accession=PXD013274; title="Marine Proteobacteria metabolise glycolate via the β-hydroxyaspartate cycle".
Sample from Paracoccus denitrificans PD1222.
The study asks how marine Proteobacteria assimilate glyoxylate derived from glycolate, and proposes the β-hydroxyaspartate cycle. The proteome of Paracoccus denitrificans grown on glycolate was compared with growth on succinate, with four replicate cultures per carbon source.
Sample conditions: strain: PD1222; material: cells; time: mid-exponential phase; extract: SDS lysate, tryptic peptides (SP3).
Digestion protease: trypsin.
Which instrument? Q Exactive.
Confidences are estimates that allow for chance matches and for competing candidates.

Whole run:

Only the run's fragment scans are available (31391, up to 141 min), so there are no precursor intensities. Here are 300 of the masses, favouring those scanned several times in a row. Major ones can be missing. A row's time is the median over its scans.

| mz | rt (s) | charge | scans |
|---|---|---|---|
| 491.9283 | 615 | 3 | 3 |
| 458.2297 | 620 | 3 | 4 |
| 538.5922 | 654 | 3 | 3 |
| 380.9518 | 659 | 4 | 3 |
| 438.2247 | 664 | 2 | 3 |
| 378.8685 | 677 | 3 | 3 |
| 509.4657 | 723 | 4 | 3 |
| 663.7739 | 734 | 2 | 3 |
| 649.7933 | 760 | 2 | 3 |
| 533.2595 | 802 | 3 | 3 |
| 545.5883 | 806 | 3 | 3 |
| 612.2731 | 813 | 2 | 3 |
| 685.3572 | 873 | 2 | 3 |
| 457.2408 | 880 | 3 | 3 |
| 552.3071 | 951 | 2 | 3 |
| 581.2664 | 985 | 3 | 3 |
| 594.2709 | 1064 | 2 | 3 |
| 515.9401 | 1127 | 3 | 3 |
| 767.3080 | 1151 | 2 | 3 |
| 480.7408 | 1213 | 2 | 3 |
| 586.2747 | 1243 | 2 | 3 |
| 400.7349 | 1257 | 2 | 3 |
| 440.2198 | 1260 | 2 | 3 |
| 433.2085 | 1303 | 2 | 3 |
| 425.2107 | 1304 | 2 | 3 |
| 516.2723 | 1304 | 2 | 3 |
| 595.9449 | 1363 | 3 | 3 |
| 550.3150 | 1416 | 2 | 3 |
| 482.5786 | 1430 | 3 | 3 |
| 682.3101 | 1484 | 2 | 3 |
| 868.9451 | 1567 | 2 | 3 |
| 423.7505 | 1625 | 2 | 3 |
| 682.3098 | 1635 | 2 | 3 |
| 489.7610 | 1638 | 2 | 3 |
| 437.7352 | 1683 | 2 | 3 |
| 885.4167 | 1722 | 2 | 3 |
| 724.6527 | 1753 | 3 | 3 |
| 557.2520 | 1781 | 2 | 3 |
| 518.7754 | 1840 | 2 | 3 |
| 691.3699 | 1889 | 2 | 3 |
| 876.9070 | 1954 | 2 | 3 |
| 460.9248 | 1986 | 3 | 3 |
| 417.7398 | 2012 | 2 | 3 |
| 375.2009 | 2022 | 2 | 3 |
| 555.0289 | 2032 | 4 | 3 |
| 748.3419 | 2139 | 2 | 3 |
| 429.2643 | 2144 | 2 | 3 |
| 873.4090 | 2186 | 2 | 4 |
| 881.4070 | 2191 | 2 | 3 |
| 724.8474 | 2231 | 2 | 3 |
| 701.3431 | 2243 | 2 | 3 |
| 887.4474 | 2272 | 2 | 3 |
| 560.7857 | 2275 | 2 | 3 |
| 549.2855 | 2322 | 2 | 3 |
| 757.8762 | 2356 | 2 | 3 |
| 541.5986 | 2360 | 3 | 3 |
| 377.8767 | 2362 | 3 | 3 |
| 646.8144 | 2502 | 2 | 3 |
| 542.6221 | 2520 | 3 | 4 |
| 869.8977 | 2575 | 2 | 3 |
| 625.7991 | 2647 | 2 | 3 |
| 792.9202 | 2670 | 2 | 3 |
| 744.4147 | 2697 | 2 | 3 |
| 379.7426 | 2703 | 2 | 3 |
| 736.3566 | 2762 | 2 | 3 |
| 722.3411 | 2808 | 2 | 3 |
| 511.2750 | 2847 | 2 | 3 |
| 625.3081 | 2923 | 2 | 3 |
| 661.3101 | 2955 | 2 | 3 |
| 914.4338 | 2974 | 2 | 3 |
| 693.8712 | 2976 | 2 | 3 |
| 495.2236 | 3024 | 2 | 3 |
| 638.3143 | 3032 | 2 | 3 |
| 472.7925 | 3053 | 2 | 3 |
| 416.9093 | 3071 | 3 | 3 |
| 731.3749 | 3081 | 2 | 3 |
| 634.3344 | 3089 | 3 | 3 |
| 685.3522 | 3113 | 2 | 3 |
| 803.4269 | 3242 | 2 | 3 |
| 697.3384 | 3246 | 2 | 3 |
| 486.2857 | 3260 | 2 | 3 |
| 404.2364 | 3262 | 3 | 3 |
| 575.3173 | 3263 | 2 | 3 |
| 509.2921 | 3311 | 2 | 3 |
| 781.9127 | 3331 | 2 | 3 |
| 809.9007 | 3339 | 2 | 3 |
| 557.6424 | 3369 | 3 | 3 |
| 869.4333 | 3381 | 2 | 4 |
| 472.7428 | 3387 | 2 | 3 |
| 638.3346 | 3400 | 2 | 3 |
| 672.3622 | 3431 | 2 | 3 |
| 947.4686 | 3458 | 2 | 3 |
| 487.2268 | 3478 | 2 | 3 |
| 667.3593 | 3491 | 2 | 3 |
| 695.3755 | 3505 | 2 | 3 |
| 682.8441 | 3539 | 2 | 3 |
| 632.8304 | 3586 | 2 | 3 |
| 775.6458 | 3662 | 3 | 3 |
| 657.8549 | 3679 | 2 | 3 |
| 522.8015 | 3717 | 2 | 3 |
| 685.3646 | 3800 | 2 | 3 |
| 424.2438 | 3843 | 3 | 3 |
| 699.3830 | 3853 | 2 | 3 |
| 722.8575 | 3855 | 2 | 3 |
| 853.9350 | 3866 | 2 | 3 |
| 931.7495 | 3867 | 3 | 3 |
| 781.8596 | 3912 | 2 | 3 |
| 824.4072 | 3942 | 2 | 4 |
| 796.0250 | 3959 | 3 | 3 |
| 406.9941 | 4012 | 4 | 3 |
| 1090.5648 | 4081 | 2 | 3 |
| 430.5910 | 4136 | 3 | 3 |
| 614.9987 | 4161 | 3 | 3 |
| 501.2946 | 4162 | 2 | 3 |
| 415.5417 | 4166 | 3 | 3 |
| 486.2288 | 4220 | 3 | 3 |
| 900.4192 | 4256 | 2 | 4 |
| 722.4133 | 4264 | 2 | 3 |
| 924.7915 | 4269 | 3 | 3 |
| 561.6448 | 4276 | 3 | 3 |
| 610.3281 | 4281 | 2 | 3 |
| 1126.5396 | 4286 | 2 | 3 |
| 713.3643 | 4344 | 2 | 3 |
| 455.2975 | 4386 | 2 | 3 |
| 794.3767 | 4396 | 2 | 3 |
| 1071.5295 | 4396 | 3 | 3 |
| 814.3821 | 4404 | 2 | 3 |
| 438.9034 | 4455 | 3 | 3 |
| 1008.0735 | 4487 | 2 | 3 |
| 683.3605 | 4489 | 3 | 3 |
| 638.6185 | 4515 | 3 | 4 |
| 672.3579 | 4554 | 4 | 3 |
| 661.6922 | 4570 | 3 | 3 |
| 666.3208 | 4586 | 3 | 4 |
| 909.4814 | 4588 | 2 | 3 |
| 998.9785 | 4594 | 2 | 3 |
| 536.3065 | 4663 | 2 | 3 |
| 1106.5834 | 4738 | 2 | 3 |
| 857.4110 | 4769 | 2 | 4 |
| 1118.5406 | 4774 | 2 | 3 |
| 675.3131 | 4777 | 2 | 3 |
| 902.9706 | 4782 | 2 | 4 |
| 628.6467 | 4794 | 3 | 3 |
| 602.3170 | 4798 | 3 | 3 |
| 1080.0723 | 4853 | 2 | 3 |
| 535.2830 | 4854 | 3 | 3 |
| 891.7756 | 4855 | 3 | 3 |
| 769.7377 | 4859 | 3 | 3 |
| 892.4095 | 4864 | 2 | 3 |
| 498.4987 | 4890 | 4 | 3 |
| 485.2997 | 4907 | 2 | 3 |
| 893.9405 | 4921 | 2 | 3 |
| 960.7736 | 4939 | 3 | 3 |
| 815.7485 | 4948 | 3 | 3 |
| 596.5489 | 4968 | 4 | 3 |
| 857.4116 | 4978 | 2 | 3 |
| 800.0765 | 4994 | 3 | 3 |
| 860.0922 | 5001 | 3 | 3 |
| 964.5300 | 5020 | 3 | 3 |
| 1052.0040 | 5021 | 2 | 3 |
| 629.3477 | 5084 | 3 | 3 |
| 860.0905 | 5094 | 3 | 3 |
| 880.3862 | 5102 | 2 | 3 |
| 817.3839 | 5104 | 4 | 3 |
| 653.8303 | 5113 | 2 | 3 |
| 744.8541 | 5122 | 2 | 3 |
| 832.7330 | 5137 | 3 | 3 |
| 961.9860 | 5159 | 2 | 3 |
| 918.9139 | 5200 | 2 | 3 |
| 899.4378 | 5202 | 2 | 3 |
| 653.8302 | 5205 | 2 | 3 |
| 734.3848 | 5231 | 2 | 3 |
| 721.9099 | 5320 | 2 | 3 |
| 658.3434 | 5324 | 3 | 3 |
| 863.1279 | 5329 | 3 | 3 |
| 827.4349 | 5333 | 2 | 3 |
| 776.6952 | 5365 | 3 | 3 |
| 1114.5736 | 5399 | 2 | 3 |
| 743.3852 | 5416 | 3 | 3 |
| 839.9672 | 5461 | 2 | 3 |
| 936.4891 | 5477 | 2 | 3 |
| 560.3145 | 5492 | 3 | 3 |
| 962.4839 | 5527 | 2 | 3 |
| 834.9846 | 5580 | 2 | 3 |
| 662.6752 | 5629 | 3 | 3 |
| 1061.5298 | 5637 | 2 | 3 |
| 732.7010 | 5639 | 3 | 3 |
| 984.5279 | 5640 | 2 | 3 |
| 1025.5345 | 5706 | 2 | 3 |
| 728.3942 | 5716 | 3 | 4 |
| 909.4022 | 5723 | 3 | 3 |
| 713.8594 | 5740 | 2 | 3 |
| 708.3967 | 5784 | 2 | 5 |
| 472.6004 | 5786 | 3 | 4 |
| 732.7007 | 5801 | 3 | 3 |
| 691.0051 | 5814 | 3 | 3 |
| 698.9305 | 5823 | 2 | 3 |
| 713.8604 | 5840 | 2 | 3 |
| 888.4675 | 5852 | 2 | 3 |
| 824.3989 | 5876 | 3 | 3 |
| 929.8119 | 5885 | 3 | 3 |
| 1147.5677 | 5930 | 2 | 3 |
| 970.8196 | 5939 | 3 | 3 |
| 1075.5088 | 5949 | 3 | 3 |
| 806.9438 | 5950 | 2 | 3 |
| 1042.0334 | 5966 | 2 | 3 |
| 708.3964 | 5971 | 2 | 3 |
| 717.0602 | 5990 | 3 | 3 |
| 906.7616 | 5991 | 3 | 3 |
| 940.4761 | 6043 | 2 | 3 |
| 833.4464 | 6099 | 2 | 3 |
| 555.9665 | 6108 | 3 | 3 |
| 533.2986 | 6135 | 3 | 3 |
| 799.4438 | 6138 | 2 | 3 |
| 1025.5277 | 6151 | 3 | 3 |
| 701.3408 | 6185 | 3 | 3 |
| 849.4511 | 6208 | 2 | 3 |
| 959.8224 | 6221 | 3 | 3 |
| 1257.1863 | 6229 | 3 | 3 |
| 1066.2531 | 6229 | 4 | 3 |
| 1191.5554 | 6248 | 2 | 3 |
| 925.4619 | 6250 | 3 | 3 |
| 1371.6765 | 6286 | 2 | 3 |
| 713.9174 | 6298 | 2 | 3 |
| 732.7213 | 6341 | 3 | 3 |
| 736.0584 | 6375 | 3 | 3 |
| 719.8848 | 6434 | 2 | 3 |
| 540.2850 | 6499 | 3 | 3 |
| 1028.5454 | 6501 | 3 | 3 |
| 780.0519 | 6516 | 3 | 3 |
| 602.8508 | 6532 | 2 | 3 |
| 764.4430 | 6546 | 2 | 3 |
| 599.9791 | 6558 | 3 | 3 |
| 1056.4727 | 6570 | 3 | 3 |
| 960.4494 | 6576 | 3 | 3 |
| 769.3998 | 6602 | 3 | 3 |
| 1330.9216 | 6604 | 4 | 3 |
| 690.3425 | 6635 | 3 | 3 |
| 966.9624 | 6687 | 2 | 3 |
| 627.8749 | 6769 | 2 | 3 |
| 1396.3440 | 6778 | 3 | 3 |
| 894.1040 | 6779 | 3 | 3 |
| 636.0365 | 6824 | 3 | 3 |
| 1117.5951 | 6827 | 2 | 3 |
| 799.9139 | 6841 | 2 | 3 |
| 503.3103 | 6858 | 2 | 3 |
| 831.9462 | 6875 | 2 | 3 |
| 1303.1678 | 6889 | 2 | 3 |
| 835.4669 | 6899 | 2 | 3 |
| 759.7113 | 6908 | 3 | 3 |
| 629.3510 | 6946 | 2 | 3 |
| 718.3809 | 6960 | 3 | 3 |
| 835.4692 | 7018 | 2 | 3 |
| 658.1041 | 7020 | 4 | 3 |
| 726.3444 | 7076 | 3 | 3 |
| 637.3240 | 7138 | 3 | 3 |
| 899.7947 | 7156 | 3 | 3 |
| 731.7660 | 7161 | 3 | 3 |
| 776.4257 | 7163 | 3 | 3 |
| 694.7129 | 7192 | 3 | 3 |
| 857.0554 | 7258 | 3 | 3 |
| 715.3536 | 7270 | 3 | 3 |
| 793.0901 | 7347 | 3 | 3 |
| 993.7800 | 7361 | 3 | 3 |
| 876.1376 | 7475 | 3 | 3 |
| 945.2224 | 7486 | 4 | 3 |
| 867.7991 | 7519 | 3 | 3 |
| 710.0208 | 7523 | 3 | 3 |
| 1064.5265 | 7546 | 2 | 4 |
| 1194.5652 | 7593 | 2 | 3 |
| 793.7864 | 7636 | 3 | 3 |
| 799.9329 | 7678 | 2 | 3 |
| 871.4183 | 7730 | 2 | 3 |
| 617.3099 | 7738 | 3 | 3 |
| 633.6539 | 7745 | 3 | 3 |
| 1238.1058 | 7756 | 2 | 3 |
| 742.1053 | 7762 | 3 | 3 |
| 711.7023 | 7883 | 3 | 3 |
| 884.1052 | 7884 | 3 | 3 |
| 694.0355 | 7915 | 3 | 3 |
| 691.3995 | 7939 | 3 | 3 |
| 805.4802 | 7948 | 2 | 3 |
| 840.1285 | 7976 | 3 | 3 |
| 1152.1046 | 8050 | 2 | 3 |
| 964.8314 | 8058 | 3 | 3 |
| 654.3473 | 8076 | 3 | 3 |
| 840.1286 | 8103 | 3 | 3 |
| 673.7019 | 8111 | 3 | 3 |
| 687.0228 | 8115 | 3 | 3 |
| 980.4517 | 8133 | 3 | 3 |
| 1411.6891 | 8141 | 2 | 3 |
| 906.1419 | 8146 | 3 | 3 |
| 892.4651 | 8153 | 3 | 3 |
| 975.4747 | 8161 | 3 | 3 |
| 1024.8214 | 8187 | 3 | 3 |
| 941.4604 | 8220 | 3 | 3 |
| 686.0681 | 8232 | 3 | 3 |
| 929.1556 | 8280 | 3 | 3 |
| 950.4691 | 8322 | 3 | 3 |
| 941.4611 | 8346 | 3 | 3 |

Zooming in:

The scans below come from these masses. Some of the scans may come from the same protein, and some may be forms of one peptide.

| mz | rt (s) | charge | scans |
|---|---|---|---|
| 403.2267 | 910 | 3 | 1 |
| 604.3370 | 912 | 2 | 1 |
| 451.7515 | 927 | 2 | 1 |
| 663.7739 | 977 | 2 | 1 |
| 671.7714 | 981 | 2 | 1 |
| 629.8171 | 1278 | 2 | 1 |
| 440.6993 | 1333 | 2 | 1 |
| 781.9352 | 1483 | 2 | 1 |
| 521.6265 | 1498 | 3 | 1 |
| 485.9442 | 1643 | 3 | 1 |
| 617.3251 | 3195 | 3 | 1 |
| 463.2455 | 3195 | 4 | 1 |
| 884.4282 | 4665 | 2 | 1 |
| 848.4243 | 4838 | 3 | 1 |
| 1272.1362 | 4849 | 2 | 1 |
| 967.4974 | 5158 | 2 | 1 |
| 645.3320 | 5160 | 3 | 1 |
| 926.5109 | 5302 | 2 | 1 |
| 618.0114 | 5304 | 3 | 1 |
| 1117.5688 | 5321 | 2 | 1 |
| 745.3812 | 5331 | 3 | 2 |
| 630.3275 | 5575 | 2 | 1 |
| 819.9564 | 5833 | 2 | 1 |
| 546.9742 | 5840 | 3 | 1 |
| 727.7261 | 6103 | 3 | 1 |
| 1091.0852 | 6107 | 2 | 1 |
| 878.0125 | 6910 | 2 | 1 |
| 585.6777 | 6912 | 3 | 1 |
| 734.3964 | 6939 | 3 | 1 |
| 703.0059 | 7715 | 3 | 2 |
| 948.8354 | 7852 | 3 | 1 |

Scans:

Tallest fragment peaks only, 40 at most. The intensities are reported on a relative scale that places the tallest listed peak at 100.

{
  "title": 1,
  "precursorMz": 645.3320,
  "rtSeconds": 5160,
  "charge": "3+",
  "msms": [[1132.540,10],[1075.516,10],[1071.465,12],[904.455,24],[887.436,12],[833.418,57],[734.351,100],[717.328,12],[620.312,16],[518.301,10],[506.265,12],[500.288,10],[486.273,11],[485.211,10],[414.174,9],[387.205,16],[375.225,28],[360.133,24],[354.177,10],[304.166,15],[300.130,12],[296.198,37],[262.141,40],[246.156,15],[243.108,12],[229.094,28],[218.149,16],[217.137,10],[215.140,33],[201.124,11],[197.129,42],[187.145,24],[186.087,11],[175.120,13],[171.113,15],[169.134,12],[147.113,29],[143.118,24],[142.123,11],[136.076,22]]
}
Peak assignments:
mz,ion
147.11,y1 +K
262.14,y2 +D
375.23,y3 +I
506.27,y4 +M
620.31,y5 +N
734.35,y6 +N
833.42,y7 +V
904.46,y8 +A
1075.52,y10 +GN
1132.54,y11 +G
215.14,b2 +IT
518.30,b5 +VFG
717.33,y6-NH3
887.44,y8-NH3
197.13,b2-H2O
296.20,b3-H2O
500.29,b5-H2O
187.15,a2
143.12,int AV-CO
171.11,int AV
186.09,int NA
201.12,int TV
229.09,int NN
243.11,int GNA
300.13,int AGGN
304.17,int VFG
360.13,int NNM
Proposed peptide: ITVFGVGGAGGNAVNNMIDK, 99%

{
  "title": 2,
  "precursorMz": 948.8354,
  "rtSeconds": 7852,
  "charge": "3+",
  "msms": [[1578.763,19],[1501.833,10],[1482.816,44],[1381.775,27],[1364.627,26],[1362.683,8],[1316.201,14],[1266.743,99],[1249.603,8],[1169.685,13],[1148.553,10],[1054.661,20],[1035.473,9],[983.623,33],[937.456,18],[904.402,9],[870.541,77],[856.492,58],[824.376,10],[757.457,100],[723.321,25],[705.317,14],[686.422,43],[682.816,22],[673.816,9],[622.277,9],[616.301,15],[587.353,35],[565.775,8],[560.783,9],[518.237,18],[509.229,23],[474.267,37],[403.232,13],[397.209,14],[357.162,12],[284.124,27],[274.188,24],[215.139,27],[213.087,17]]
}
Peak assignments:
mz,ion
274.19,y2 +VR
403.23,y3 +E
474.27,y4 +A
587.35,y5 +L
686.42,y6 +V
757.46,y7 +A
870.54,y8 +L
983.62,y9 +L
1054.66,y10 +A
1169.69,y11 +D
1266.74,y12 +P
1381.78,y13 +D
1482.82,y14 +T
215.14,b2 +TL
937.46,b8
1148.55,b10 +PN
1249.60,b11 +T
1362.68,b12 +I
1578.76,b14 +TD
565.78,b10-H2O++
616.30,b11-H2O++
213.09,int DP
284.12,int PDA
357.16,int PMQ
397.21,int PDAL
622.28,int PMQQH
723.32,int PMQQHT
Proposed peptide: TLPMQQHTPNTITDPDALLAVLAEVR, 99%

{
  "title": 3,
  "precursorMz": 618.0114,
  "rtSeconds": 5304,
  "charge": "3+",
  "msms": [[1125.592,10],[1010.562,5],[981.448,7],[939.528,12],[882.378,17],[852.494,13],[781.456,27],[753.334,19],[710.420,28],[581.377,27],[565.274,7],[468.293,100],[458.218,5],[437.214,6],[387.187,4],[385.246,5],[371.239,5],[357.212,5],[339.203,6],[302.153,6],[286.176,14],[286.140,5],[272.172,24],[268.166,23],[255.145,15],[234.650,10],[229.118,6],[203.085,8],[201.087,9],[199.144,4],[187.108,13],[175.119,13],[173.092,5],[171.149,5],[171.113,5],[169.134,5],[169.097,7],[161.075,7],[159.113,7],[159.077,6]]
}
Peak assignments:
mz,ion
175.12,y1 +R
272.17,y2 +P
371.24,y3 +V
468.29,y4 +P
234.65,y4++
581.38,y5 +L
710.42,y6 +E
781.46,y7 +A
852.49,y8 +A
939.53,y9 +S
1010.56,y10 +A
1125.59,y11 +D
187.11,b2 +VS
286.18,b3 +V
385.25,b4 +V
255.15,y2-NH3
169.10,b2-H2O
268.17,b3-H2O
159.11,a2
159.08,int TG
171.11,int VA
171.15,int VV-CO
173.09,int AT
199.14,int VV
201.09,int AE
229.12,int ID
286.14,int GID
357.21,int SVVA
387.19,int TGID
Proposed peptide: VSVVATGIDASAAELPVPR, 99%

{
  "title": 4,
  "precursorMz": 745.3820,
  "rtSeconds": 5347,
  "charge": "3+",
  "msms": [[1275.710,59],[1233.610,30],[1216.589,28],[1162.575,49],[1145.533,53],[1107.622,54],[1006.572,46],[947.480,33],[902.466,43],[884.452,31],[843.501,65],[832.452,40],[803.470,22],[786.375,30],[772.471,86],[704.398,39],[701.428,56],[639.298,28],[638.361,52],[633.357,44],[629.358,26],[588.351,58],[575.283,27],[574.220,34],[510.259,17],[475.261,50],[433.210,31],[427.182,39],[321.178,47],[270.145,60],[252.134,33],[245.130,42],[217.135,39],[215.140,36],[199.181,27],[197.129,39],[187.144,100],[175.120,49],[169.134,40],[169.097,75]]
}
Peak assignments:
mz,ion
321.18,y3 +SSK
633.36,y6 +ALQ
832.45,y8 +AQ
947.48,y9 +D
1162.58,y11 +NT
1233.61,y12 +A
902.47,b8
1216.59,y12-NH3
510.26,b5-NH3
639.30,b6-NH3
786.38,b7-NH3
884.45,b8-H2O
433.21,int GVEF
Proposed peptide: QLEGVEFVVANTDAQALQSSK, 90%
Likely co-fragmented peptide: TIPATYAAIITAAGR (2+, m/z 745.42): y1 175.12, b2 215.14, y5 475.26, y6 588.35, y7 701.43, y8 772.47, y9 843.50, y10 1006.57, y11 1107.62, y13 1275.71

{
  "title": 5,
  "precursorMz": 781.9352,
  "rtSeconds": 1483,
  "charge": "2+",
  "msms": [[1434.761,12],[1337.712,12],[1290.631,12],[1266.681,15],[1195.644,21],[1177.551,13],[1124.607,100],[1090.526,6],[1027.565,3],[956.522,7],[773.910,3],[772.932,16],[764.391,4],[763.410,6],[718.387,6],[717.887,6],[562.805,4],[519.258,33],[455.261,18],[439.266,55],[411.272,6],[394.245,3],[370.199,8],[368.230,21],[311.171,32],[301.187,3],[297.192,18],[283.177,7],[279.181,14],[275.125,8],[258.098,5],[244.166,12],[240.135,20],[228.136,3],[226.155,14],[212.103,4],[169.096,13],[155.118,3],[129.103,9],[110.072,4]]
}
Peak assignments:
mz,ion
956.52,y10
1124.61,y12 +PA
562.81,y12++
1195.64,y13 +A
1266.68,y14 +A
1337.71,y15 +A
1434.76,y16 +P
717.89,y16++
226.16,b2 +KP
297.19,b3 +A
368.23,b4 +A
439.27,b5 +A
279.18,b3-H2O
411.27,a5
772.93,prec-H2O++
169.10,int PA
240.14,int PAA
311.17,int PAAA
718.39,y16++ isotope
Proposed peptide: KPAAAPAGTGSTLPAPR, 90%

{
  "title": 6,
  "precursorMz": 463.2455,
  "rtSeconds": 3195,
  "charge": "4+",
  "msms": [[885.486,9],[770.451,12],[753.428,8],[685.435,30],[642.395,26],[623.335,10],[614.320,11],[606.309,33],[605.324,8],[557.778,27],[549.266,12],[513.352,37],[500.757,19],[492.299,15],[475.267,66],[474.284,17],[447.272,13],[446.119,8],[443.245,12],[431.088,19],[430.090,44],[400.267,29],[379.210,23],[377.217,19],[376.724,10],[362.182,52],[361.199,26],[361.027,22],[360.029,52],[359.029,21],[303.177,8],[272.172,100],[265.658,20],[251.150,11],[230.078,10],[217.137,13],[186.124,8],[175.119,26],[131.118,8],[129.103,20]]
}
Peak assignments:
mz,ion
175.12,y1 +R
272.17,y2 +P
400.27,y3 +K
513.35,y4 +L
642.40,y5 +E
770.45,y6 +Q
885.49,y7 +D
443.25,y7++
500.76,y8++ +D
557.78,y9++ +N
614.32,y10++ +L
379.21,b3 +QIH
492.30,b4 +L
623.34,b5 +M
753.43,y6-NH3
376.72,y6-H2O++
377.22,y6-NH3++
549.27,y9-NH3++
361.20,b3-H2O
362.18,b3-NH3
474.28,b4-H2O
475.27,b4-NH3
605.32,b5-H2O
606.31,b5-NH3
230.08,int ND
251.15,int IH
Proposed peptide: QIHLMLNDDQELKPR, 99%

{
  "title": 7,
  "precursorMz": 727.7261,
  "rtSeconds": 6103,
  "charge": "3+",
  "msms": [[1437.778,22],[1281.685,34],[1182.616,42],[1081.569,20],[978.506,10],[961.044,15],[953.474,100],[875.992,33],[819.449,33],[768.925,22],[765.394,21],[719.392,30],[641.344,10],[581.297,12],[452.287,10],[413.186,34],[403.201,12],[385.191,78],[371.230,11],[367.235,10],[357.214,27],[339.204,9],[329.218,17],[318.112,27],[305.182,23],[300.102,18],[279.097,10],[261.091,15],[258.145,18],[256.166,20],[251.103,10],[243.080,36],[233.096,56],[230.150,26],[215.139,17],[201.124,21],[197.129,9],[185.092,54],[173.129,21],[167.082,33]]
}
Peak assignments:
mz,ion
305.18,y3 +GTK
581.30,y5 +FE
953.47,y8 +PFQ
1081.57,y9 +K
1182.62,y10 +T
1281.69,y11 +V
641.34,y11++
1437.78,y13 +GV
719.39,y13++
768.93,y14++ +V
819.45,y15++ +T
875.99,y16++ +L
961.04,y18++ +GI
261.09,b2 +EM
318.11,b3 +G
230.15,y2-H2O
243.08,b2-H2O
300.10,b3-H2O
413.19,b4-H2O
233.10,a2
173.13,int TV-CO
197.13,int LT-H2O
201.12,int TV
215.14,int LT
256.17,int VGV
258.15,int TVG
329.22,int VTK
357.21,int TVGV
371.23,int LTVG
Proposed peptide: EMGILTVGVVTKPFQFEGTK, 99%

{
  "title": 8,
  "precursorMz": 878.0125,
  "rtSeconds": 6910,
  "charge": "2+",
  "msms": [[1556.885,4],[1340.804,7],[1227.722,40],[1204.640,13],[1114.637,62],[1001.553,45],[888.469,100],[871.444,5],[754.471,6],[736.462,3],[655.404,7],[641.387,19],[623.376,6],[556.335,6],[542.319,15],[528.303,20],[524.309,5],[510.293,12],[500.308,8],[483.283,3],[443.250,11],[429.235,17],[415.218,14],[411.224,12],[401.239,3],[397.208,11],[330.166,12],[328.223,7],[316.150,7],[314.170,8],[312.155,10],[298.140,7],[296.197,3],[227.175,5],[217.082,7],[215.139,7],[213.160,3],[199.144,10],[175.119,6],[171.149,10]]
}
Peak assignments:
mz,ion
175.12,y1 +R
888.47,y7
1001.55,y8 +I
1114.64,y9 +I
1227.72,y10 +I
1340.80,y11 +L
1556.89,y13 +DT
199.14,b2 +VV
314.17,b3 +D
415.22,b4 +T
528.30,b5 +L
641.39,b6 +I
754.47,b7 +I
871.44,y7-NH3
397.21,b4-H2O
510.29,b5-H2O
623.38,b6-H2O
736.46,b7-H2O
171.15,a2
500.31,a5
215.14,int TL
217.08,int DT
227.18,int LI
298.14,int VDT-H2O
312.16,int DTL-H2O
316.15,int VDT
328.22,int TLI
330.17,int DTL
429.24,int VDTL
443.25,int DTLI
Proposed peptide: VVDTLIIIPNQNLFR, 99%

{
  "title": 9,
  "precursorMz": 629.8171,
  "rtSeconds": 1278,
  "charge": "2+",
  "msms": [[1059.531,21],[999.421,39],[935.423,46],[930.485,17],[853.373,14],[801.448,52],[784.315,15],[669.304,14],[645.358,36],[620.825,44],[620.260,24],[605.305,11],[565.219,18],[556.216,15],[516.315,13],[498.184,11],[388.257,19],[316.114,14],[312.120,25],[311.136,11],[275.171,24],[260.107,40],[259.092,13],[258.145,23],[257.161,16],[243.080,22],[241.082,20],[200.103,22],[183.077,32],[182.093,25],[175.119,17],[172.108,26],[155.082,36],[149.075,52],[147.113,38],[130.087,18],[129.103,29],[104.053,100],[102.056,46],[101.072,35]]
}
Peak assignments:
mz,ion
147.11,y1 +K
275.17,y2 +Q
388.26,y3 +L
516.32,y4 +Q
645.36,y5 +E
801.45,y7 +GV
930.49,y8 +E
1059.53,y9 +E
200.10,b2 +QA
129.10,y1-H2O
130.09,y1-NH3
257.16,y2-H2O
258.15,y2-NH3
182.09,b2-H2O
183.08,b2-NH3
311.14,b3-H2O
312.12,b3-NH3
498.18,b5-NH3
853.37,b8-H2O
101.07,a1
172.11,a2
241.08,int EE-H2O
259.09,int EE
316.11,int EEG
102.06,E immonium
Proposed peptide: QAEEGVEQLQK, 99%

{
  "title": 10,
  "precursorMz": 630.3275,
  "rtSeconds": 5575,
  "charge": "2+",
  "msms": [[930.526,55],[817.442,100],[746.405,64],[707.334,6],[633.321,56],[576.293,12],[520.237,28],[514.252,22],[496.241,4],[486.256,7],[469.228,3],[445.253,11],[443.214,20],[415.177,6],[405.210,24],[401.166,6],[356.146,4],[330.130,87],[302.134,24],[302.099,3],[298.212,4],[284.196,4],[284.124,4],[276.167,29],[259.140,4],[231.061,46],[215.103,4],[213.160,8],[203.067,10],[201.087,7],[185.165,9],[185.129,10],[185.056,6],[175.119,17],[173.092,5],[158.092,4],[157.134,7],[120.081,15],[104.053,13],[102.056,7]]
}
Peak assignments:
mz,ion
175.12,y1 +R
276.17,y2 +T
405.21,y3 +E
520.24,y4 +D
633.32,y5 +L
746.41,y6 +I
817.44,y7 +A
930.53,y8 +L
231.06,b2 +DD
330.13,b3 +V
443.21,b4 +L
514.25,b5 +A
158.09,y1-NH3
259.14,y2-NH3
496.24,b5-H2O
203.07,a2
302.13,a3
486.26,a5
157.13,int LA-CO
185.13,int LA
185.17,int VL-CO
213.16,int VL
215.10,int DV
284.20,int VLA
298.21,int LAI
102.06,E immonium
Proposed peptide: DDVLAILDETR, 99%

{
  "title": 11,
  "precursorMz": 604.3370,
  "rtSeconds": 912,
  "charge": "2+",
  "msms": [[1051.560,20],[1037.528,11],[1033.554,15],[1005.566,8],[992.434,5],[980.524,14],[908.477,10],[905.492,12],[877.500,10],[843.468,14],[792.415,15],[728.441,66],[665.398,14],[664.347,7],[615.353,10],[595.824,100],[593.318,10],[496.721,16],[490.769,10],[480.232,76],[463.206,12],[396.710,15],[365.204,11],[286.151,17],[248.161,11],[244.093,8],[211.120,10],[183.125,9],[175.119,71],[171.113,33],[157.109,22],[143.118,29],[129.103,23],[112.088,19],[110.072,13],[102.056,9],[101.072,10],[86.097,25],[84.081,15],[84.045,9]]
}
Peak assignments:
mz,ion
175.12,y1 +R
615.35,y5
728.44,y6 +L
843.47,y7 +D
980.52,y8 +H
490.77,y8++
1051.56,y9 +A
365.20,b3 +RAH
480.23,b4 +D
593.32,b5 +L
664.35,b6 +A
792.42,b7 +Q
396.71,b7++
905.49,b8 +L
1033.55,b9 +Q
157.11,y1-H2O
286.15,y2-NH3
211.12,b2-NH3
463.21,b4-NH3
877.50,a8
595.82,prec-NH3++
84.05,Q-NH3 immonium
86.10,L/I immonium
101.07,Q immonium
110.07,H immonium
112.09,R-NH3 immonium
Proposed peptide: RAHDLAQLQR, 99%

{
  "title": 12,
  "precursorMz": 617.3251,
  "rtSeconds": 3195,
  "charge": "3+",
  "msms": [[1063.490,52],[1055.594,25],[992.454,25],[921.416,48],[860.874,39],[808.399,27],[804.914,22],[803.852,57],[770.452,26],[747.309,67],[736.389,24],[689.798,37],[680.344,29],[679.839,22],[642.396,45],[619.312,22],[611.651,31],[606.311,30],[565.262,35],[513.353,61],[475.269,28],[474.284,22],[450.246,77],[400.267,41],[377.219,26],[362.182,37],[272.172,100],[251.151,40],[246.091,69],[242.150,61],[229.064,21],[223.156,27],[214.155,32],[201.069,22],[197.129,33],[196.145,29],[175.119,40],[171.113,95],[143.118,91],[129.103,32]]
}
Same neutral mass as scan 6, in a different charge state and at about the same time. Recurring here: that scan's y1, y2, y3, y4, y5 and y6.
Peak assignments:
mz,ion
175.12,y1 +R
272.17,y2 +P
400.27,y3 +K
513.35,y4 +L
642.40,y5 +E
770.45,y6 +Q
679.84,y11++
736.39,y12++ +L
804.91,y13++ +H
242.15,b2 +QI
377.22,y6-NH3++
362.18,b3-NH3
474.28,b4-H2O
475.27,b4-NH3
606.31,b5-NH3
1063.49,b9-NH3
214.16,a2
611.65,prec-NH3+++
223.16,int IH-CO
251.15,int IH
680.34,y11++ isotope
Proposed peptide: QIHLMLNDDQELKPR, 99%

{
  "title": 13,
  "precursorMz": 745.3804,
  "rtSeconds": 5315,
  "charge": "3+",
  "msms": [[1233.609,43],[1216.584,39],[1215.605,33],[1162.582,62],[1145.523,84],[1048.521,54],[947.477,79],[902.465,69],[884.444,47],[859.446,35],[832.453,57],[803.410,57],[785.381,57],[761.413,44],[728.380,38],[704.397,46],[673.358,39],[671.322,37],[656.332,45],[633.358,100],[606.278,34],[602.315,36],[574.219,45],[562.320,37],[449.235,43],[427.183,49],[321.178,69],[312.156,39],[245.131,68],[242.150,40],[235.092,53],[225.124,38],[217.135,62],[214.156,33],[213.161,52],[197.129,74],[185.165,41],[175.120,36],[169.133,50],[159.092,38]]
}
The same precursor as scan 4. The peaks in common include that scan's b8, y3, y6, y8, y9, y11 and y12.
Peak assignments:
mz,ion
321.18,y3 +SSK
449.24,y4 +Q
225.12,y4++
562.32,y5 +L
633.36,y6 +A
761.41,y7 +Q
832.45,y8 +A
947.48,y9 +D
1048.52,y10 +T
1162.58,y11 +N
1233.61,y12 +A
242.15,b2 +QL
656.33,b6
902.47,b8 +FV
1215.61,y12-H2O
1216.58,y12-NH3
785.38,b7-H2O
884.44,b8-H2O
214.16,a2
Proposed peptide: QLEGVEFVVANTDAQALQSSK, 99%

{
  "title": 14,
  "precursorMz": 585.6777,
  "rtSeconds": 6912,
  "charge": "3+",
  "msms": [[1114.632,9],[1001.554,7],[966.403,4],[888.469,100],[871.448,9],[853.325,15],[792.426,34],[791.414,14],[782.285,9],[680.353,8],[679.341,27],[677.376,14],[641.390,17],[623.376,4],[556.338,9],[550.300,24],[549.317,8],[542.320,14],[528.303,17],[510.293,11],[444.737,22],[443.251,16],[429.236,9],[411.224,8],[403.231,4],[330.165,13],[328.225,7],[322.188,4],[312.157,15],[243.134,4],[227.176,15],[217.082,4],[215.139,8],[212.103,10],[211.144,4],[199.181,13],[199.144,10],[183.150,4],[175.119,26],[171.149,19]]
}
Same neutral mass as scan 8, at another charge and at about the same time. The peaks in common include that scan's b2, b5, b6, y1, y7, y8 and y9.
Peak assignments:
mz,ion
175.12,y1 +R
322.19,y2 +F
549.32,y4 +NL
677.38,y5 +Q
791.41,y6 +N
888.47,y7 +P
444.74,y7++
1001.55,y8 +I
1114.63,y9 +I
199.14,b2 +VV
528.30,b5 +DTL
641.39,b6 +I
871.45,y7-NH3
510.29,b5-H2O
623.38,b6-H2O
171.15,a2
183.15,int IP-CO
199.18,int LI-CO
211.14,int IP
212.10,int PN
215.14,int TL
217.08,int DT
227.18,int LI
312.16,int DTL-H2O
328.23,int TLI
330.17,int DTL
429.24,int VDTL
443.25,int DTLI
Proposed peptide: VVDTLIIIPNQNLFR, 99%
Likely co-fragmented peptide: YGDM[Oxidation]APMAIIEFVER (3+, m/z 586.61): y3 403.23, y4 550.30, y5 679.34, b7 782.29, y6 792.43, b8 853.33, b9 966.40

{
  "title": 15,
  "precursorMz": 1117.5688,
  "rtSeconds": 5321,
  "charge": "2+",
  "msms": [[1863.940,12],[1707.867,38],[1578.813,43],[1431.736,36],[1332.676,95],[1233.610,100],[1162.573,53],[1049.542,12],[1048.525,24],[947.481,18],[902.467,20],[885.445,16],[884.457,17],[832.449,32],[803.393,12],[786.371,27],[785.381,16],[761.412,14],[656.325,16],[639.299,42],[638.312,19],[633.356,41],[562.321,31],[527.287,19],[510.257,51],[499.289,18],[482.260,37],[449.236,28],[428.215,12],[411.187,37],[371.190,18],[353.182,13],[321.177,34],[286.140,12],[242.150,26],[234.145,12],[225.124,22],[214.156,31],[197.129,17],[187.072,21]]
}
Same neutral mass as scan 4, at another charge and at about the same time. The peaks in common include that scan's b8, y3, y6, y8, y9, y11 and y12.
Peak assignments:
mz,ion
234.15,y2 +SK
321.18,y3 +S
449.24,y4 +Q
562.32,y5 +L
633.36,y6 +A
761.41,y7 +Q
832.45,y8 +A
947.48,y9 +D
1048.53,y10 +T
1162.57,y11 +N
1233.61,y12 +A
1332.68,y13 +V
1431.74,y14 +V
1578.81,y15 +F
1707.87,y16 +E
1863.94,y18 +GV
242.15,b2 +QL
371.19,b3 +E
428.22,b4 +G
527.29,b5 +V
656.33,b6 +E
803.39,b7 +F
902.47,b8 +V
225.12,b2-NH3
353.18,b3-H2O
411.19,b4-NH3
510.26,b5-NH3
638.31,b6-H2O
639.30,b6-NH3
785.38,b7-H2O
786.37,b7-NH3
884.46,b8-H2O
885.45,b8-NH3
214.16,a2
499.29,a5
187.07,int EG
286.14,int EGV
Proposed peptide: QLEGVEFVVANTDAQALQSSK, 99%

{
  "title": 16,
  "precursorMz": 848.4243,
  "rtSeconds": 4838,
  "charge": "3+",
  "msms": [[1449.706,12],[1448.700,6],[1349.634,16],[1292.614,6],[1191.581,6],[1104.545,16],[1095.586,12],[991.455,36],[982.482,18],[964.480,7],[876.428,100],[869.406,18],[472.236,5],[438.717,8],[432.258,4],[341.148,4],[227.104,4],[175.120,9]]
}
Peak assignments:
mz,ion
175.12,y1 +R
432.26,y4 +GSI
876.43,y8
438.72,y8++
991.46,y9 +D
1104.55,y10 +L
1292.61,y12 +ST
1349.63,y13 +G
1448.70,y14 +V
472.24,b4
869.41,b8
982.48,b9 +I
1095.59,b10 +I
964.48,b9-H2O
Proposed peptide: EKVDPDANIIVGSTLDPSMEGSIR, 90%

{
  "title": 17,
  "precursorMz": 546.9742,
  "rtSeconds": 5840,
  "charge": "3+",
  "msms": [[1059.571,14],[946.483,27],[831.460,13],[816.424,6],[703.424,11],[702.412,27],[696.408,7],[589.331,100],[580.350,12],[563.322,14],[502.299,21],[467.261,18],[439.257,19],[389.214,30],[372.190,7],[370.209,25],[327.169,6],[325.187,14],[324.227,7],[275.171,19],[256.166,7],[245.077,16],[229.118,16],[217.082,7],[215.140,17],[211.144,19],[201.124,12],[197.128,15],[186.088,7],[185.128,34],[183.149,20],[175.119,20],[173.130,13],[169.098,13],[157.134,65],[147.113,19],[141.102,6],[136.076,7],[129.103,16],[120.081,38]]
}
Peak assignments:
mz,ion
147.11,y1 +K
275.17,y3 +GA
389.21,y4 +N
502.30,y5 +L
589.33,y6 +S
702.41,y7 +I
831.46,y8 +E
946.48,y9 +D
1059.57,y10 +L
185.13,b2 +AI
256.17,b3 +A
370.21,b4 +N
467.26,b5 +P
580.35,b6 +L
129.10,y1-H2O
201.12,y2-NH3
372.19,y4-NH3
563.32,b6-NH3
157.13,a2
183.15,int PL-CO
186.09,int AN
211.14,int PL
217.08,int DE-CO
229.12,int LD
245.08,int DE
324.23,int PLL
325.19,int NPL
439.26,int PLLD
Proposed peptide: AIANPLLDEISLNGAK, 99%

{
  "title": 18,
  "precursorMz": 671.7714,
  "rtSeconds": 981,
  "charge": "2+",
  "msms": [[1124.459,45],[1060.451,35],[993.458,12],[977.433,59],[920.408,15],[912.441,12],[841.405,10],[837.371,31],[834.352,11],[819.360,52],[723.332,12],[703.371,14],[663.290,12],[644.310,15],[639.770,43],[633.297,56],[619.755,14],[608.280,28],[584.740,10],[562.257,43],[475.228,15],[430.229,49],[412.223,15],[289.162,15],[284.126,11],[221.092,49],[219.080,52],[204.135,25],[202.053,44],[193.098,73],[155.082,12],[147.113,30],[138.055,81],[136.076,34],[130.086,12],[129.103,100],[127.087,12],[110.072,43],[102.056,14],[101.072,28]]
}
Peak assignments:
mz,ion
289.16,y2 +NR
475.23,y4 +GE
562.26,y5 +S
633.30,y6 +A
819.36,y8 +GE
920.41,y9 +T
977.43,y10 +G
1124.46,y11 +M[Oxidation]
219.08,b2 +AM[Oxidation]
155.08,b2-CH4SO
639.77,prec-CH4SO++
102.06,E immonium
Proposed peptide: AM[Oxidation]M[Oxidation]GTGEASGENR, 99%

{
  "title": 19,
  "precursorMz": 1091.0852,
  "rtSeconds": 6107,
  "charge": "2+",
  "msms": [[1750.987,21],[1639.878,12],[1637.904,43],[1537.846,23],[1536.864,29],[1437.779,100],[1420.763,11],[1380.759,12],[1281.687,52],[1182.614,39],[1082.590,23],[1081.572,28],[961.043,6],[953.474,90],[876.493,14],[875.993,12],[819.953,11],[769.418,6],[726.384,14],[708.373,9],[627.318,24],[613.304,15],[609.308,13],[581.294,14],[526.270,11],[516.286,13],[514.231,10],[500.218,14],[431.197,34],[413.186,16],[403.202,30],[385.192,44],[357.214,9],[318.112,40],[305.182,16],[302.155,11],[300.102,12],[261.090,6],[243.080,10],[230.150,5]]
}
Same neutral mass as scan 7, at another charge and at about the same time. Recurring here: that scan's y5, y8, y9, y10, y11, y13, y16++ and y18++.
Peak assignments:
mz,ion
305.18,y3 +GTK
581.29,y5 +FE
953.47,y8 +PFQ
1081.57,y9 +K
1182.61,y10 +T
1281.69,y11 +V
1380.76,y12 +V
1437.78,y13 +G
1536.86,y14 +V
1637.90,y15 +T
1750.99,y16 +L
875.99,y16++
961.04,y18++ +GI
261.09,b2 +EM
318.11,b3 +G
431.20,b4 +I
230.15,y2-H2O
1420.76,y13-NH3
243.08,b2-H2O
300.10,b3-H2O
413.19,b4-H2O
526.27,b5-H2O
627.32,b6-H2O
726.38,b7-H2O
403.20,a4
302.16,int MGI
357.21,int TVGV
876.49,y16++ isotope
Proposed peptide: EMGILTVGVVTKPFQFEGTK, 99%

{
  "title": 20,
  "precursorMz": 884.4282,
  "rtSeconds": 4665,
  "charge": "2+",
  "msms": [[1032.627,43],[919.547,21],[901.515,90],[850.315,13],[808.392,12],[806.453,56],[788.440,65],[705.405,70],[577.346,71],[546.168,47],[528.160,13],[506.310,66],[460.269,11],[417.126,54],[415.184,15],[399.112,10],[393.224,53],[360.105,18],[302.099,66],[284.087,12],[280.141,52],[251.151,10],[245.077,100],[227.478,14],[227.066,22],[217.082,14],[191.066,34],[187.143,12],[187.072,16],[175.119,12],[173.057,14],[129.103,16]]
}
Peak assignments:
mz,ion
191.07,y2 +DG
280.14,b3 +AAH
393.22,b4 +L
506.31,b5 +L
577.35,b6 +A
705.41,b7 +Q
806.45,b8 +T
919.55,b9 +I
460.27,b9++
1032.63,b10 +L
173.06,y2-H2O
302.10,y3-H2O
417.13,y4-H2O
546.17,y5-H2O
788.44,b8-H2O
187.07,int GE
217.08,int ED-CO
227.07,int ED-H2O
245.08,int ED
251.15,int HL
360.11,int DED
415.18,int LDGE
Proposed peptide: AAHLLAQTILDGEDEDG, 99%

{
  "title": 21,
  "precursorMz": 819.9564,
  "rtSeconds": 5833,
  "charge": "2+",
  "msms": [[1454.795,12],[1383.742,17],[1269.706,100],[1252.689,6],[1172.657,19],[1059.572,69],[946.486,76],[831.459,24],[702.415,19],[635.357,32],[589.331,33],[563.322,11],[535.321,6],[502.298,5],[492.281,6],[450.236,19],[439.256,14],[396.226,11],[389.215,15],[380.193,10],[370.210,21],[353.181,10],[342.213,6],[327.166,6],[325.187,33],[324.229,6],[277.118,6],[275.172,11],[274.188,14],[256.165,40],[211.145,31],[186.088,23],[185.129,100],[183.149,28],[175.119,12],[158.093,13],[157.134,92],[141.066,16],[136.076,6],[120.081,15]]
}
The same neutral mass as scan 17, in a different charge state and at about the same time. Recurring here: scan 17's y3, y4, y5, y6, y7, y8, y9 and y10.
Peak assignments:
mz,ion
275.17,y3 +GAK
389.22,y4 +N
502.30,y5 +L
589.33,y6 +S
702.42,y7 +I
831.46,y8 +E
946.49,y9 +D
1059.57,y10 +L
1172.66,y11 +L
1269.71,y12 +P
635.36,y12++
1383.74,y13 +N
1454.80,y14 +A
185.13,b2 +AI
256.17,b3 +A
370.21,b4 +N
1252.69,y12-NH3
353.18,b4-NH3
450.24,b5-NH3
563.32,b6-NH3
157.13,a2
342.21,a4
158.09,int AN-CO
183.15,int PL-CO
186.09,int AN
211.15,int PL
324.23,int PLL
325.19,int NPL
396.23,int IANP
439.26,int PLLD
Proposed peptide: AIANPLLDEISLNGAK, 99%

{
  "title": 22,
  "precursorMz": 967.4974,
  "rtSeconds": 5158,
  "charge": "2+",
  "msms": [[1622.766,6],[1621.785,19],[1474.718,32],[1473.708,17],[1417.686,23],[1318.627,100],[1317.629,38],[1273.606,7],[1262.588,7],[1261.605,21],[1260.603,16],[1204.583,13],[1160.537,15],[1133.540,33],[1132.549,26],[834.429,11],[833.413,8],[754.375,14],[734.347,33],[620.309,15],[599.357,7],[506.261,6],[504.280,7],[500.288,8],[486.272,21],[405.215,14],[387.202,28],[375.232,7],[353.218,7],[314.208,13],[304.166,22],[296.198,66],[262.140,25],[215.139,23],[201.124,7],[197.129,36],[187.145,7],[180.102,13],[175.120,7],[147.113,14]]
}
The same neutral mass as scan 1, at another charge and at about the same time. Shared peaks include scan 1's b2, y1, y2, y4, y5, y6, y7 and y11.
Peak assignments:
mz,ion
147.11,y1 +K
262.14,y2 +D
506.26,y4 +MI
620.31,y5 +N
734.35,y6 +N
833.41,y7 +V
1132.55,y11
1260.60,y13 +GA
1317.63,y14 +G
1473.71,y16 +GV
215.14,b2 +IT
314.21,b3 +V
197.13,b2-H2O
296.20,b3-H2O
500.29,b5-H2O
599.36,b6-H2O
187.15,a2
201.12,int TV
304.17,int VFG
405.22,int TVFG
1261.61,y13 isotope
Proposed peptide: ITVFGVGGAGGNAVNNMIDK, 99%

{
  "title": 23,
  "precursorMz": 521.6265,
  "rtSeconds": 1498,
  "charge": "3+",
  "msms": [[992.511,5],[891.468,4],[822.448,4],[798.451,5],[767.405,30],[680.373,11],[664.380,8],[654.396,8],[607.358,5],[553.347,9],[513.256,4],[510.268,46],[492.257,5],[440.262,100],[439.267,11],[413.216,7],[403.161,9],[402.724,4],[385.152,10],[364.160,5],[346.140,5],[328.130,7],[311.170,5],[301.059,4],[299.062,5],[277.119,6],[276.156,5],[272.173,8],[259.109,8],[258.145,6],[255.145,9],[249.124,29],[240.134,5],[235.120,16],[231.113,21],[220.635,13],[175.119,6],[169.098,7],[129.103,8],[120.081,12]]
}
Peak assignments:
mz,ion
175.12,y1 +R
272.17,y2 +P
440.26,y4 +PA
220.64,y4++
553.35,y5 +L
654.40,y6 +T
798.45,y8 +GS
439.27,b5
607.36,b7 +PA
664.38,b8 +G
822.45,b10 +TG
255.15,y2-NH3
402.72,b10-H2O++
891.47,b11-H2O
992.51,b12-H2O
169.10,int PA
240.13,int PAA
311.17,int PAAA
Proposed peptide: KPAAAPAGTGSTLPAPR, 99%
Likely co-fragmented peptide: EFSGLPHEK (2+, m/z 522.26): y2 276.16, b2 277.12, y3 413.22, y4 510.27, y6 680.37, y7 767.41

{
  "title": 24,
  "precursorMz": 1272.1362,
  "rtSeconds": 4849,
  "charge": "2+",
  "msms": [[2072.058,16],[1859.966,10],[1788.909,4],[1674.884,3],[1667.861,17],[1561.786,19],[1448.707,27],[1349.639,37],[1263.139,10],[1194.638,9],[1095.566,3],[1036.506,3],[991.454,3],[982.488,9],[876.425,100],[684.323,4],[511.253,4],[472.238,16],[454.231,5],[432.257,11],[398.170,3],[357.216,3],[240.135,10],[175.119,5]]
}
The same neutral mass as scan 16, at another charge and at about the same time. Recurring here: that scan's b9, b10, y1, y4, y8, y9, y13 and y14.
Peak assignments:
mz,ion
175.12,y1 +R
432.26,y4 +GSI
876.43,y8
991.45,y9 +D
1349.64,y13
1448.71,y14 +V
1561.79,y15 +I
1674.88,y16 +I
1788.91,y17 +N
1859.97,y18 +A
2072.06,y20 +PD
1036.51,y20++
357.22,b3 +EKV
472.24,b4 +D
684.32,b6 +PD
982.49,b9 +ANI
1095.57,b10 +I
1194.64,b11 +V
1667.86,b16
240.14,b2-H2O
454.23,b4-H2O
1263.14,prec-H2O++
398.17,int PDAN
511.25,int PDANI
Proposed peptide: EKVDPDANIIVGSTLDPSMEGSIR, 99%

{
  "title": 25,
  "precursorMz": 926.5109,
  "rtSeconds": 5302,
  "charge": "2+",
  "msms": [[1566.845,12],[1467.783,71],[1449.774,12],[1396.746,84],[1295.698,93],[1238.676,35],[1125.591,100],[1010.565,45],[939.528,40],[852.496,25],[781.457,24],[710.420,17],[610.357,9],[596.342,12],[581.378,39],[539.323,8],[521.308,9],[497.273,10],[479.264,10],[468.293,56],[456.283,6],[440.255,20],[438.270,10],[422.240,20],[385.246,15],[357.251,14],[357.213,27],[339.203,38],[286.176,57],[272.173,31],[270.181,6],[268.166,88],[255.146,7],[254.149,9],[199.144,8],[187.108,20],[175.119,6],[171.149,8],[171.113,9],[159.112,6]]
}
The same neutral mass as scan 3, at another charge and at about the same time. Recurring here: scan 3's y4, y5, y6, y7, y8, y9, y10 and y11.
Peak assignments:
mz,ion
175.12,y1 +R
272.17,y2 +P
468.29,y4 +PV
581.38,y5 +L
710.42,y6 +E
781.46,y7 +A
852.50,y8 +A
939.53,y9 +S
1010.57,y10 +A
1125.59,y11 +D
1238.68,y12 +I
1295.70,y13 +G
1396.75,y14 +T
1467.78,y15 +A
1566.85,y16 +V
187.11,b2 +VS
286.18,b3 +V
385.25,b4 +V
456.28,b5 +A
255.15,y2-NH3
497.27,y10-NH3++
1449.77,y15-H2O
268.17,b3-H2O
438.27,b5-H2O
539.32,b6-H2O
596.34,b7-H2O
159.11,a2
357.25,a4
171.11,int VA
171.15,int VV-CO
199.14,int VV
270.18,int VVA
357.21,int SVVA
Proposed peptide: VSVVATGIDASAAELPVPR, 99%

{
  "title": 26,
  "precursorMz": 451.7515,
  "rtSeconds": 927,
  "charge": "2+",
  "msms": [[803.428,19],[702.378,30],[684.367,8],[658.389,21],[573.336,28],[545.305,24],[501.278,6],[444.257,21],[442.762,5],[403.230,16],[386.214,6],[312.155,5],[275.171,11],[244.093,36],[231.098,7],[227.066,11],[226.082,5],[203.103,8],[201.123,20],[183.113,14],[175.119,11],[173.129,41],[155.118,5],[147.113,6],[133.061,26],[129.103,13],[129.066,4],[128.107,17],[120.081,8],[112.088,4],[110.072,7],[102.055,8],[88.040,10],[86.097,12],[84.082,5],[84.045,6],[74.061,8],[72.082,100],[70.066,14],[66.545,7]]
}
Peak assignments:
mz,ion
147.11,y1 +K
275.17,y3 +GA
403.23,y5 +GA
573.34,y7 +GL
702.38,y8 +E
803.43,y9 +T
201.12,b2 +VT
129.10,y1-H2O
684.37,y8-H2O
183.11,b2-H2O
312.16,b3-H2O
173.13,a2
129.07,int GA
203.10,int TE-CO
231.10,int TE
72.08,V immonium
74.06,T immonium
84.05,E-H2O immonium
84.08,K-NH3 immonium
86.10,L/I immonium
102.06,E immonium
Proposed peptide: VTEGLGAGAK, 99%

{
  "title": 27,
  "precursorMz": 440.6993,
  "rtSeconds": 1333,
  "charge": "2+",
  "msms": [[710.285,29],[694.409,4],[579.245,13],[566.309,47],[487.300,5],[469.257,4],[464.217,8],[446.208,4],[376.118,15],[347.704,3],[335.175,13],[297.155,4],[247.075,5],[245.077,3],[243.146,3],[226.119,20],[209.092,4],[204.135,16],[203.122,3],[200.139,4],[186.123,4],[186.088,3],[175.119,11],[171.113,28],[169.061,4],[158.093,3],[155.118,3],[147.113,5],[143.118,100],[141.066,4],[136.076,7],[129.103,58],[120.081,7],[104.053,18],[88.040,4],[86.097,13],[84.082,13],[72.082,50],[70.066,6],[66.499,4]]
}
Peak assignments:
mz,ion
147.11,y1 +K
204.14,y2 +G
335.18,y3 +M
464.22,y4 +E
579.25,y5 +D
710.29,y6 +M
171.11,b2 +AV
129.10,y1-H2O
186.12,y2-H2O
446.21,y4-H2O
143.12,a2
245.08,int DE
247.08,int MD
376.12,int MDE
72.08,V immonium
84.08,K-NH3 immonium
88.04,D immonium
104.05,M immonium
Proposed peptide: AVMDEMGK, 99%

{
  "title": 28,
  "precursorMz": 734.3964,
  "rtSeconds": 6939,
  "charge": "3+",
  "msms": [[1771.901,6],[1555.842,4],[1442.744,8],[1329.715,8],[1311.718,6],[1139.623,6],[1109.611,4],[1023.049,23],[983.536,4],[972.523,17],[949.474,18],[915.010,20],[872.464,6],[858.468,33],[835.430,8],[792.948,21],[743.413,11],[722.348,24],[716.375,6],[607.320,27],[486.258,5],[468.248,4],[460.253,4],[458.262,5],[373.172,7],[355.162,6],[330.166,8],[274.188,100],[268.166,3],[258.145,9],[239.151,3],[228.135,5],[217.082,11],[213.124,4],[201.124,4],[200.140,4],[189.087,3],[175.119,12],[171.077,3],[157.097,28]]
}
Peak assignments:
mz,ion
175.12,y1 +R
274.19,y2 +V
460.25,y4 +AD
607.32,y5 +F
722.35,y6 +D
835.43,y7 +L
949.47,y8 +N
1329.72,y12
743.41,y13++ +R
792.95,y14++ +V
858.47,y15++ +M
915.01,y16++ +L
972.52,y17++ +D
1023.05,y18++ +T
157.10,b2 +GV
258.15,b3 +T
373.17,b4 +D
486.26,b5 +L
872.46,b8 +MVR
1139.62,b11 +PGL
1311.72,y12-H2O
355.16,b4-H2O
468.25,b5-H2O
458.26,a5
189.09,int TD-CO
200.14,int IN-CO
201.12,int VT
217.08,int TD
228.14,int IN
268.17,int PGL
330.17,int TDL
Proposed peptide: GVTDLMVRPGLINLDFADVR, 99%

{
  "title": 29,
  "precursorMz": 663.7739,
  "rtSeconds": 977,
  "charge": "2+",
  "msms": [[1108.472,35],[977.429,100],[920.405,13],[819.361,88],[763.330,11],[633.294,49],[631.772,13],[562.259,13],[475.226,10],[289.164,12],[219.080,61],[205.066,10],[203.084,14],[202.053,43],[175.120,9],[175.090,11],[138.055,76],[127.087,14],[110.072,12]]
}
Relative to scan 18, the neutral mass is about 15.99 Da lighter. Shared peaks include scan 18's b2, y2, y4, y5, y6, y8, y9 and y10. Moved by the same mass: that scan's y11 to 1108.47.
Peak assignments:
mz,ion
175.12,y1 +R
289.16,y2 +N
475.23,y4 +GE
562.26,y5 +S
633.29,y6 +A
819.36,y8 +GE
920.41,y9 +T
977.43,y10 +G
1108.47,y11 +M
219.08,b2 +AM[Oxidation]
631.77,prec-CH4SO++
Proposed peptide: AM[Oxidation]MGTGEASGENR, 99%

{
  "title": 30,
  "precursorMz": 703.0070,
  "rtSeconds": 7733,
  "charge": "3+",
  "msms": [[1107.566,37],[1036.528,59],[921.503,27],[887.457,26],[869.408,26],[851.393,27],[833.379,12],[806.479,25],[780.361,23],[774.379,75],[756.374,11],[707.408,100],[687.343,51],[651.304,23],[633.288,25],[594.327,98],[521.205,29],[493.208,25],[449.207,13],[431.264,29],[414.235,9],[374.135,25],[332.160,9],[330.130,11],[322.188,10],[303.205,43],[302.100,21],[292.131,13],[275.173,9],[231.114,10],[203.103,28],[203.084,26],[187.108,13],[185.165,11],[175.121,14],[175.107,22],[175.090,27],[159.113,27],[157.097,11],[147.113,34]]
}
Peak assignments:
mz,ion
147.11,y1 +K
303.21,y3 +GV
431.26,y4 +Q
594.33,y5 +Y
707.41,y6 +L
806.48,y7 +V
921.50,y8 +D
1036.53,y9 +D
1107.57,y10 +A
203.10,b2 +TT
651.30,b6
869.41,b8 +FA
414.24,y4-NH3
332.16,b3-H2O
633.29,b6-H2O
780.36,b7-H2O
851.39,b8-H2O
175.11,a2
157.10,int GV
175.09,int AM-CO
203.08,int AM
292.13,int YQ
302.10,int ADD
330.13,int DDV
449.21,int FTEA
Proposed peptide: TTFTEAFAMADDVLYQGVK, 99%

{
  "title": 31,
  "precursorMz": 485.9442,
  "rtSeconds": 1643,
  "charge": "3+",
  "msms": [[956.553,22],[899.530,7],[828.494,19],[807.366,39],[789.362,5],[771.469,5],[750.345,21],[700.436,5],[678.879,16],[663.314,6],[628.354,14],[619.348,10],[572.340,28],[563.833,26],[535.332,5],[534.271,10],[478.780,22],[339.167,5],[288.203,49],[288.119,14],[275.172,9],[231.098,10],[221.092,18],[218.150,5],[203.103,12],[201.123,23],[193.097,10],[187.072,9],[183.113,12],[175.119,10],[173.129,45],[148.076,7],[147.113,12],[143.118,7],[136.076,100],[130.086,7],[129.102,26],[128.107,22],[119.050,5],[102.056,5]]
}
Compared with scan 26, the neutral mass is about 553.32 Da heavier. The peaks in common include scan 26's b2, y1 and y3. Moved by the same mass: scan 26's y5 to 956.55 (y11 here).
Peak assignments:
mz,ion
147.11,y1 +K
218.15,y2 +A
275.17,y3 +G
572.34,y6 +PSI
700.44,y7 +K
771.47,y8 +A
828.49,y9 +G
899.53,y10 +A
956.55,y11 +G
478.78,y11++
563.83,y13++ +GL
628.35,y14++ +E
678.88,y15++ +T
201.12,b2 +VT
129.10,y1-H2O
130.09,y1-NH3
619.35,y14-H2O++
183.11,b2-H2O
173.13,a2
187.07,int EG
203.10,int TE-CO
231.10,int TE
288.12,int TEG
102.06,E immonium
Proposed peptide: VTEGLGAGAKPSIGAK, 99%
Likely co-fragmented peptide: YGSEMDIR (2+, m/z 485.72): y1 175.12, b2 221.09, y2 288.20, y4 534.27, y5 663.31, y6 750.35, y7 807.37

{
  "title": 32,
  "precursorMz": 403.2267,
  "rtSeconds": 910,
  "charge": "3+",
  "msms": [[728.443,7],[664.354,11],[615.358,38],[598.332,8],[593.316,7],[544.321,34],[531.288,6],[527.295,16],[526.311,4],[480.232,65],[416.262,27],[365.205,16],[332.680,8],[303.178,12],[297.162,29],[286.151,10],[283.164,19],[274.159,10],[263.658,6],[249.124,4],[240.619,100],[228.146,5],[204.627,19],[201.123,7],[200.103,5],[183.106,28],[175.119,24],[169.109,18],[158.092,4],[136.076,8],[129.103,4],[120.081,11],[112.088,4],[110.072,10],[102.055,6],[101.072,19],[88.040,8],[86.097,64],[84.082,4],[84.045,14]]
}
Same neutral mass as scan 11, at another charge and at about the same time. The peaks in common include scan 11's b3, b4, b5, b6, y1, y5 and y6.
Peak assignments:
mz,ion
175.12,y1 +R
303.18,y2 +Q
416.26,y3 +L
544.32,y4 +Q
615.36,y5 +A
728.44,y6 +L
228.15,b2 +RA
365.21,b3 +H
183.11,b3++
480.23,b4 +D
240.62,b4++
593.32,b5 +L
297.16,b5++
664.35,b6 +A
332.68,b6++
158.09,y1-NH3
286.15,y2-NH3
526.31,y4-H2O
527.30,y4-NH3
598.33,y5-NH3
200.10,int AQ
84.05,Q-NH3 immonium
86.10,L/I immonium
88.04,D immonium
101.07,Q immonium
110.07,H immonium
112.09,R-NH3 immonium
Proposed peptide: RAHDLAQLQR, 99%

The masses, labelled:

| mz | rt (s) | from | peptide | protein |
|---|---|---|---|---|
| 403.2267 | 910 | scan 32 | RAHDLAQLQR | Lipopolysaccharide assembly protein A domain-containing protein (A1B8L0) |
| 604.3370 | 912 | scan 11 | RAHDLAQLQR | Lipopolysaccharide assembly protein A domain-containing protein (A1B8L0) |
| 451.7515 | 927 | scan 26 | VTEGLGAGAK | ftsZ |
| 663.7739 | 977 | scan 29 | AM[Oxidation]MGTGEASGENR | ftsZ |
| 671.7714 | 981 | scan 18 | AM[Oxidation]M[Oxidation]GTGEASGENR | ftsZ |
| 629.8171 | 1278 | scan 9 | QAEEGVEQLQK | ftsZ |
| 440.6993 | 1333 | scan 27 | AVMDEMGK | ftsZ |
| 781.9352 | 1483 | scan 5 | KPAAAPAGTGSTLPAPR | Lipopolysaccharide assembly protein A domain-containing protein (A1B8L0) |
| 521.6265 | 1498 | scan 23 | KPAAAPAGTGSTLPAPR | Lipopolysaccharide assembly protein A domain-containing protein (A1B8L0) |
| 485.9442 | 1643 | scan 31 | VTEGLGAGAKPSIGAK | ftsZ |
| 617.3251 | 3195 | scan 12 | QIHLMLNDDQELKPR | ftsZ |
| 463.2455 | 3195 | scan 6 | QIHLMLNDDQELKPR | ftsZ |
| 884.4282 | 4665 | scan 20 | AAHLLAQTILDGEDEDG | Regulatory protein, IclR (A1B0Y5) |
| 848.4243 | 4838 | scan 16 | EKVDPDANIIVGSTLDPSMEGSIR | ftsZ |
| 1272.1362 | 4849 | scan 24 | EKVDPDANIIVGSTLDPSMEGSIR | ftsZ |
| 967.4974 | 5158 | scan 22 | ITVFGVGGAGGNAVNNMIDK | ftsZ |
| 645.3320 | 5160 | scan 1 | ITVFGVGGAGGNAVNNMIDK | ftsZ |
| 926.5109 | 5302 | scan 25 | VSVVATGIDASAAELPVPR | ftsZ |
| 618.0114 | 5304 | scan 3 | VSVVATGIDASAAELPVPR | ftsZ |
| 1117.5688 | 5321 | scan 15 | QLEGVEFVVANTDAQALQSSK | ftsZ |
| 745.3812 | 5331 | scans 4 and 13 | QLEGVEFVVANTDAQALQSSK | ftsZ |
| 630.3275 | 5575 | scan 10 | DDVLAILDETR | Lipopolysaccharide assembly protein A domain-containing protein (A1B8L0) |
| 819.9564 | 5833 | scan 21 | AIANPLLDEISLNGAK | ftsZ |
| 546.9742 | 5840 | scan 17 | AIANPLLDEISLNGAK | ftsZ |
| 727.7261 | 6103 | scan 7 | EMGILTVGVVTKPFQFEGTK | ftsZ |
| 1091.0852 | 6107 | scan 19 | EMGILTVGVVTKPFQFEGTK | ftsZ |
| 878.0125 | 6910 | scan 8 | VVDTLIIIPNQNLFR | ftsZ |
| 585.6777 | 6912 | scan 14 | VVDTLIIIPNQNLFR | ftsZ |
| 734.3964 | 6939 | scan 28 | GVTDLMVRPGLINLDFADVR | ftsZ |
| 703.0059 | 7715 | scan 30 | TTFTEAFAMADDVLYQGVK | ftsZ |
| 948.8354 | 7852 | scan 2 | TLPMQQHTPNTITDPDALLAVLAEVR | Regulatory protein, IclR (A1B0Y5) |

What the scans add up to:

- Scans 1, 3, 4, 6, 7, 8, 9, 12, 13, 14, 15, 16, 17, 18, 19, 21, 22, 24, 25, 26, 27, 28, 29, 30 and 31: 15 peptides of Cell division protein FtsZ (ftsZ, A1BAK7). These scans cover residues 4-59, 70-85, 128-147, 151-176, 182-241, 249-264 and 290-332 of its 544 residues.
- Scans 2 and 20: 2 peptides of Regulatory protein, IclR (Pden_1070, A1B0Y5). These scans cover residues 107-132 and 189-205 of its 205 residues.
- Scans 5, 10, 11, 23 and 32: 3 peptides of Lipopolysaccharide assembly protein A domain-containing protein (Pden_3788, A1B8L0). These scans cover residues 83-92 and 106-133 of its 133 residues.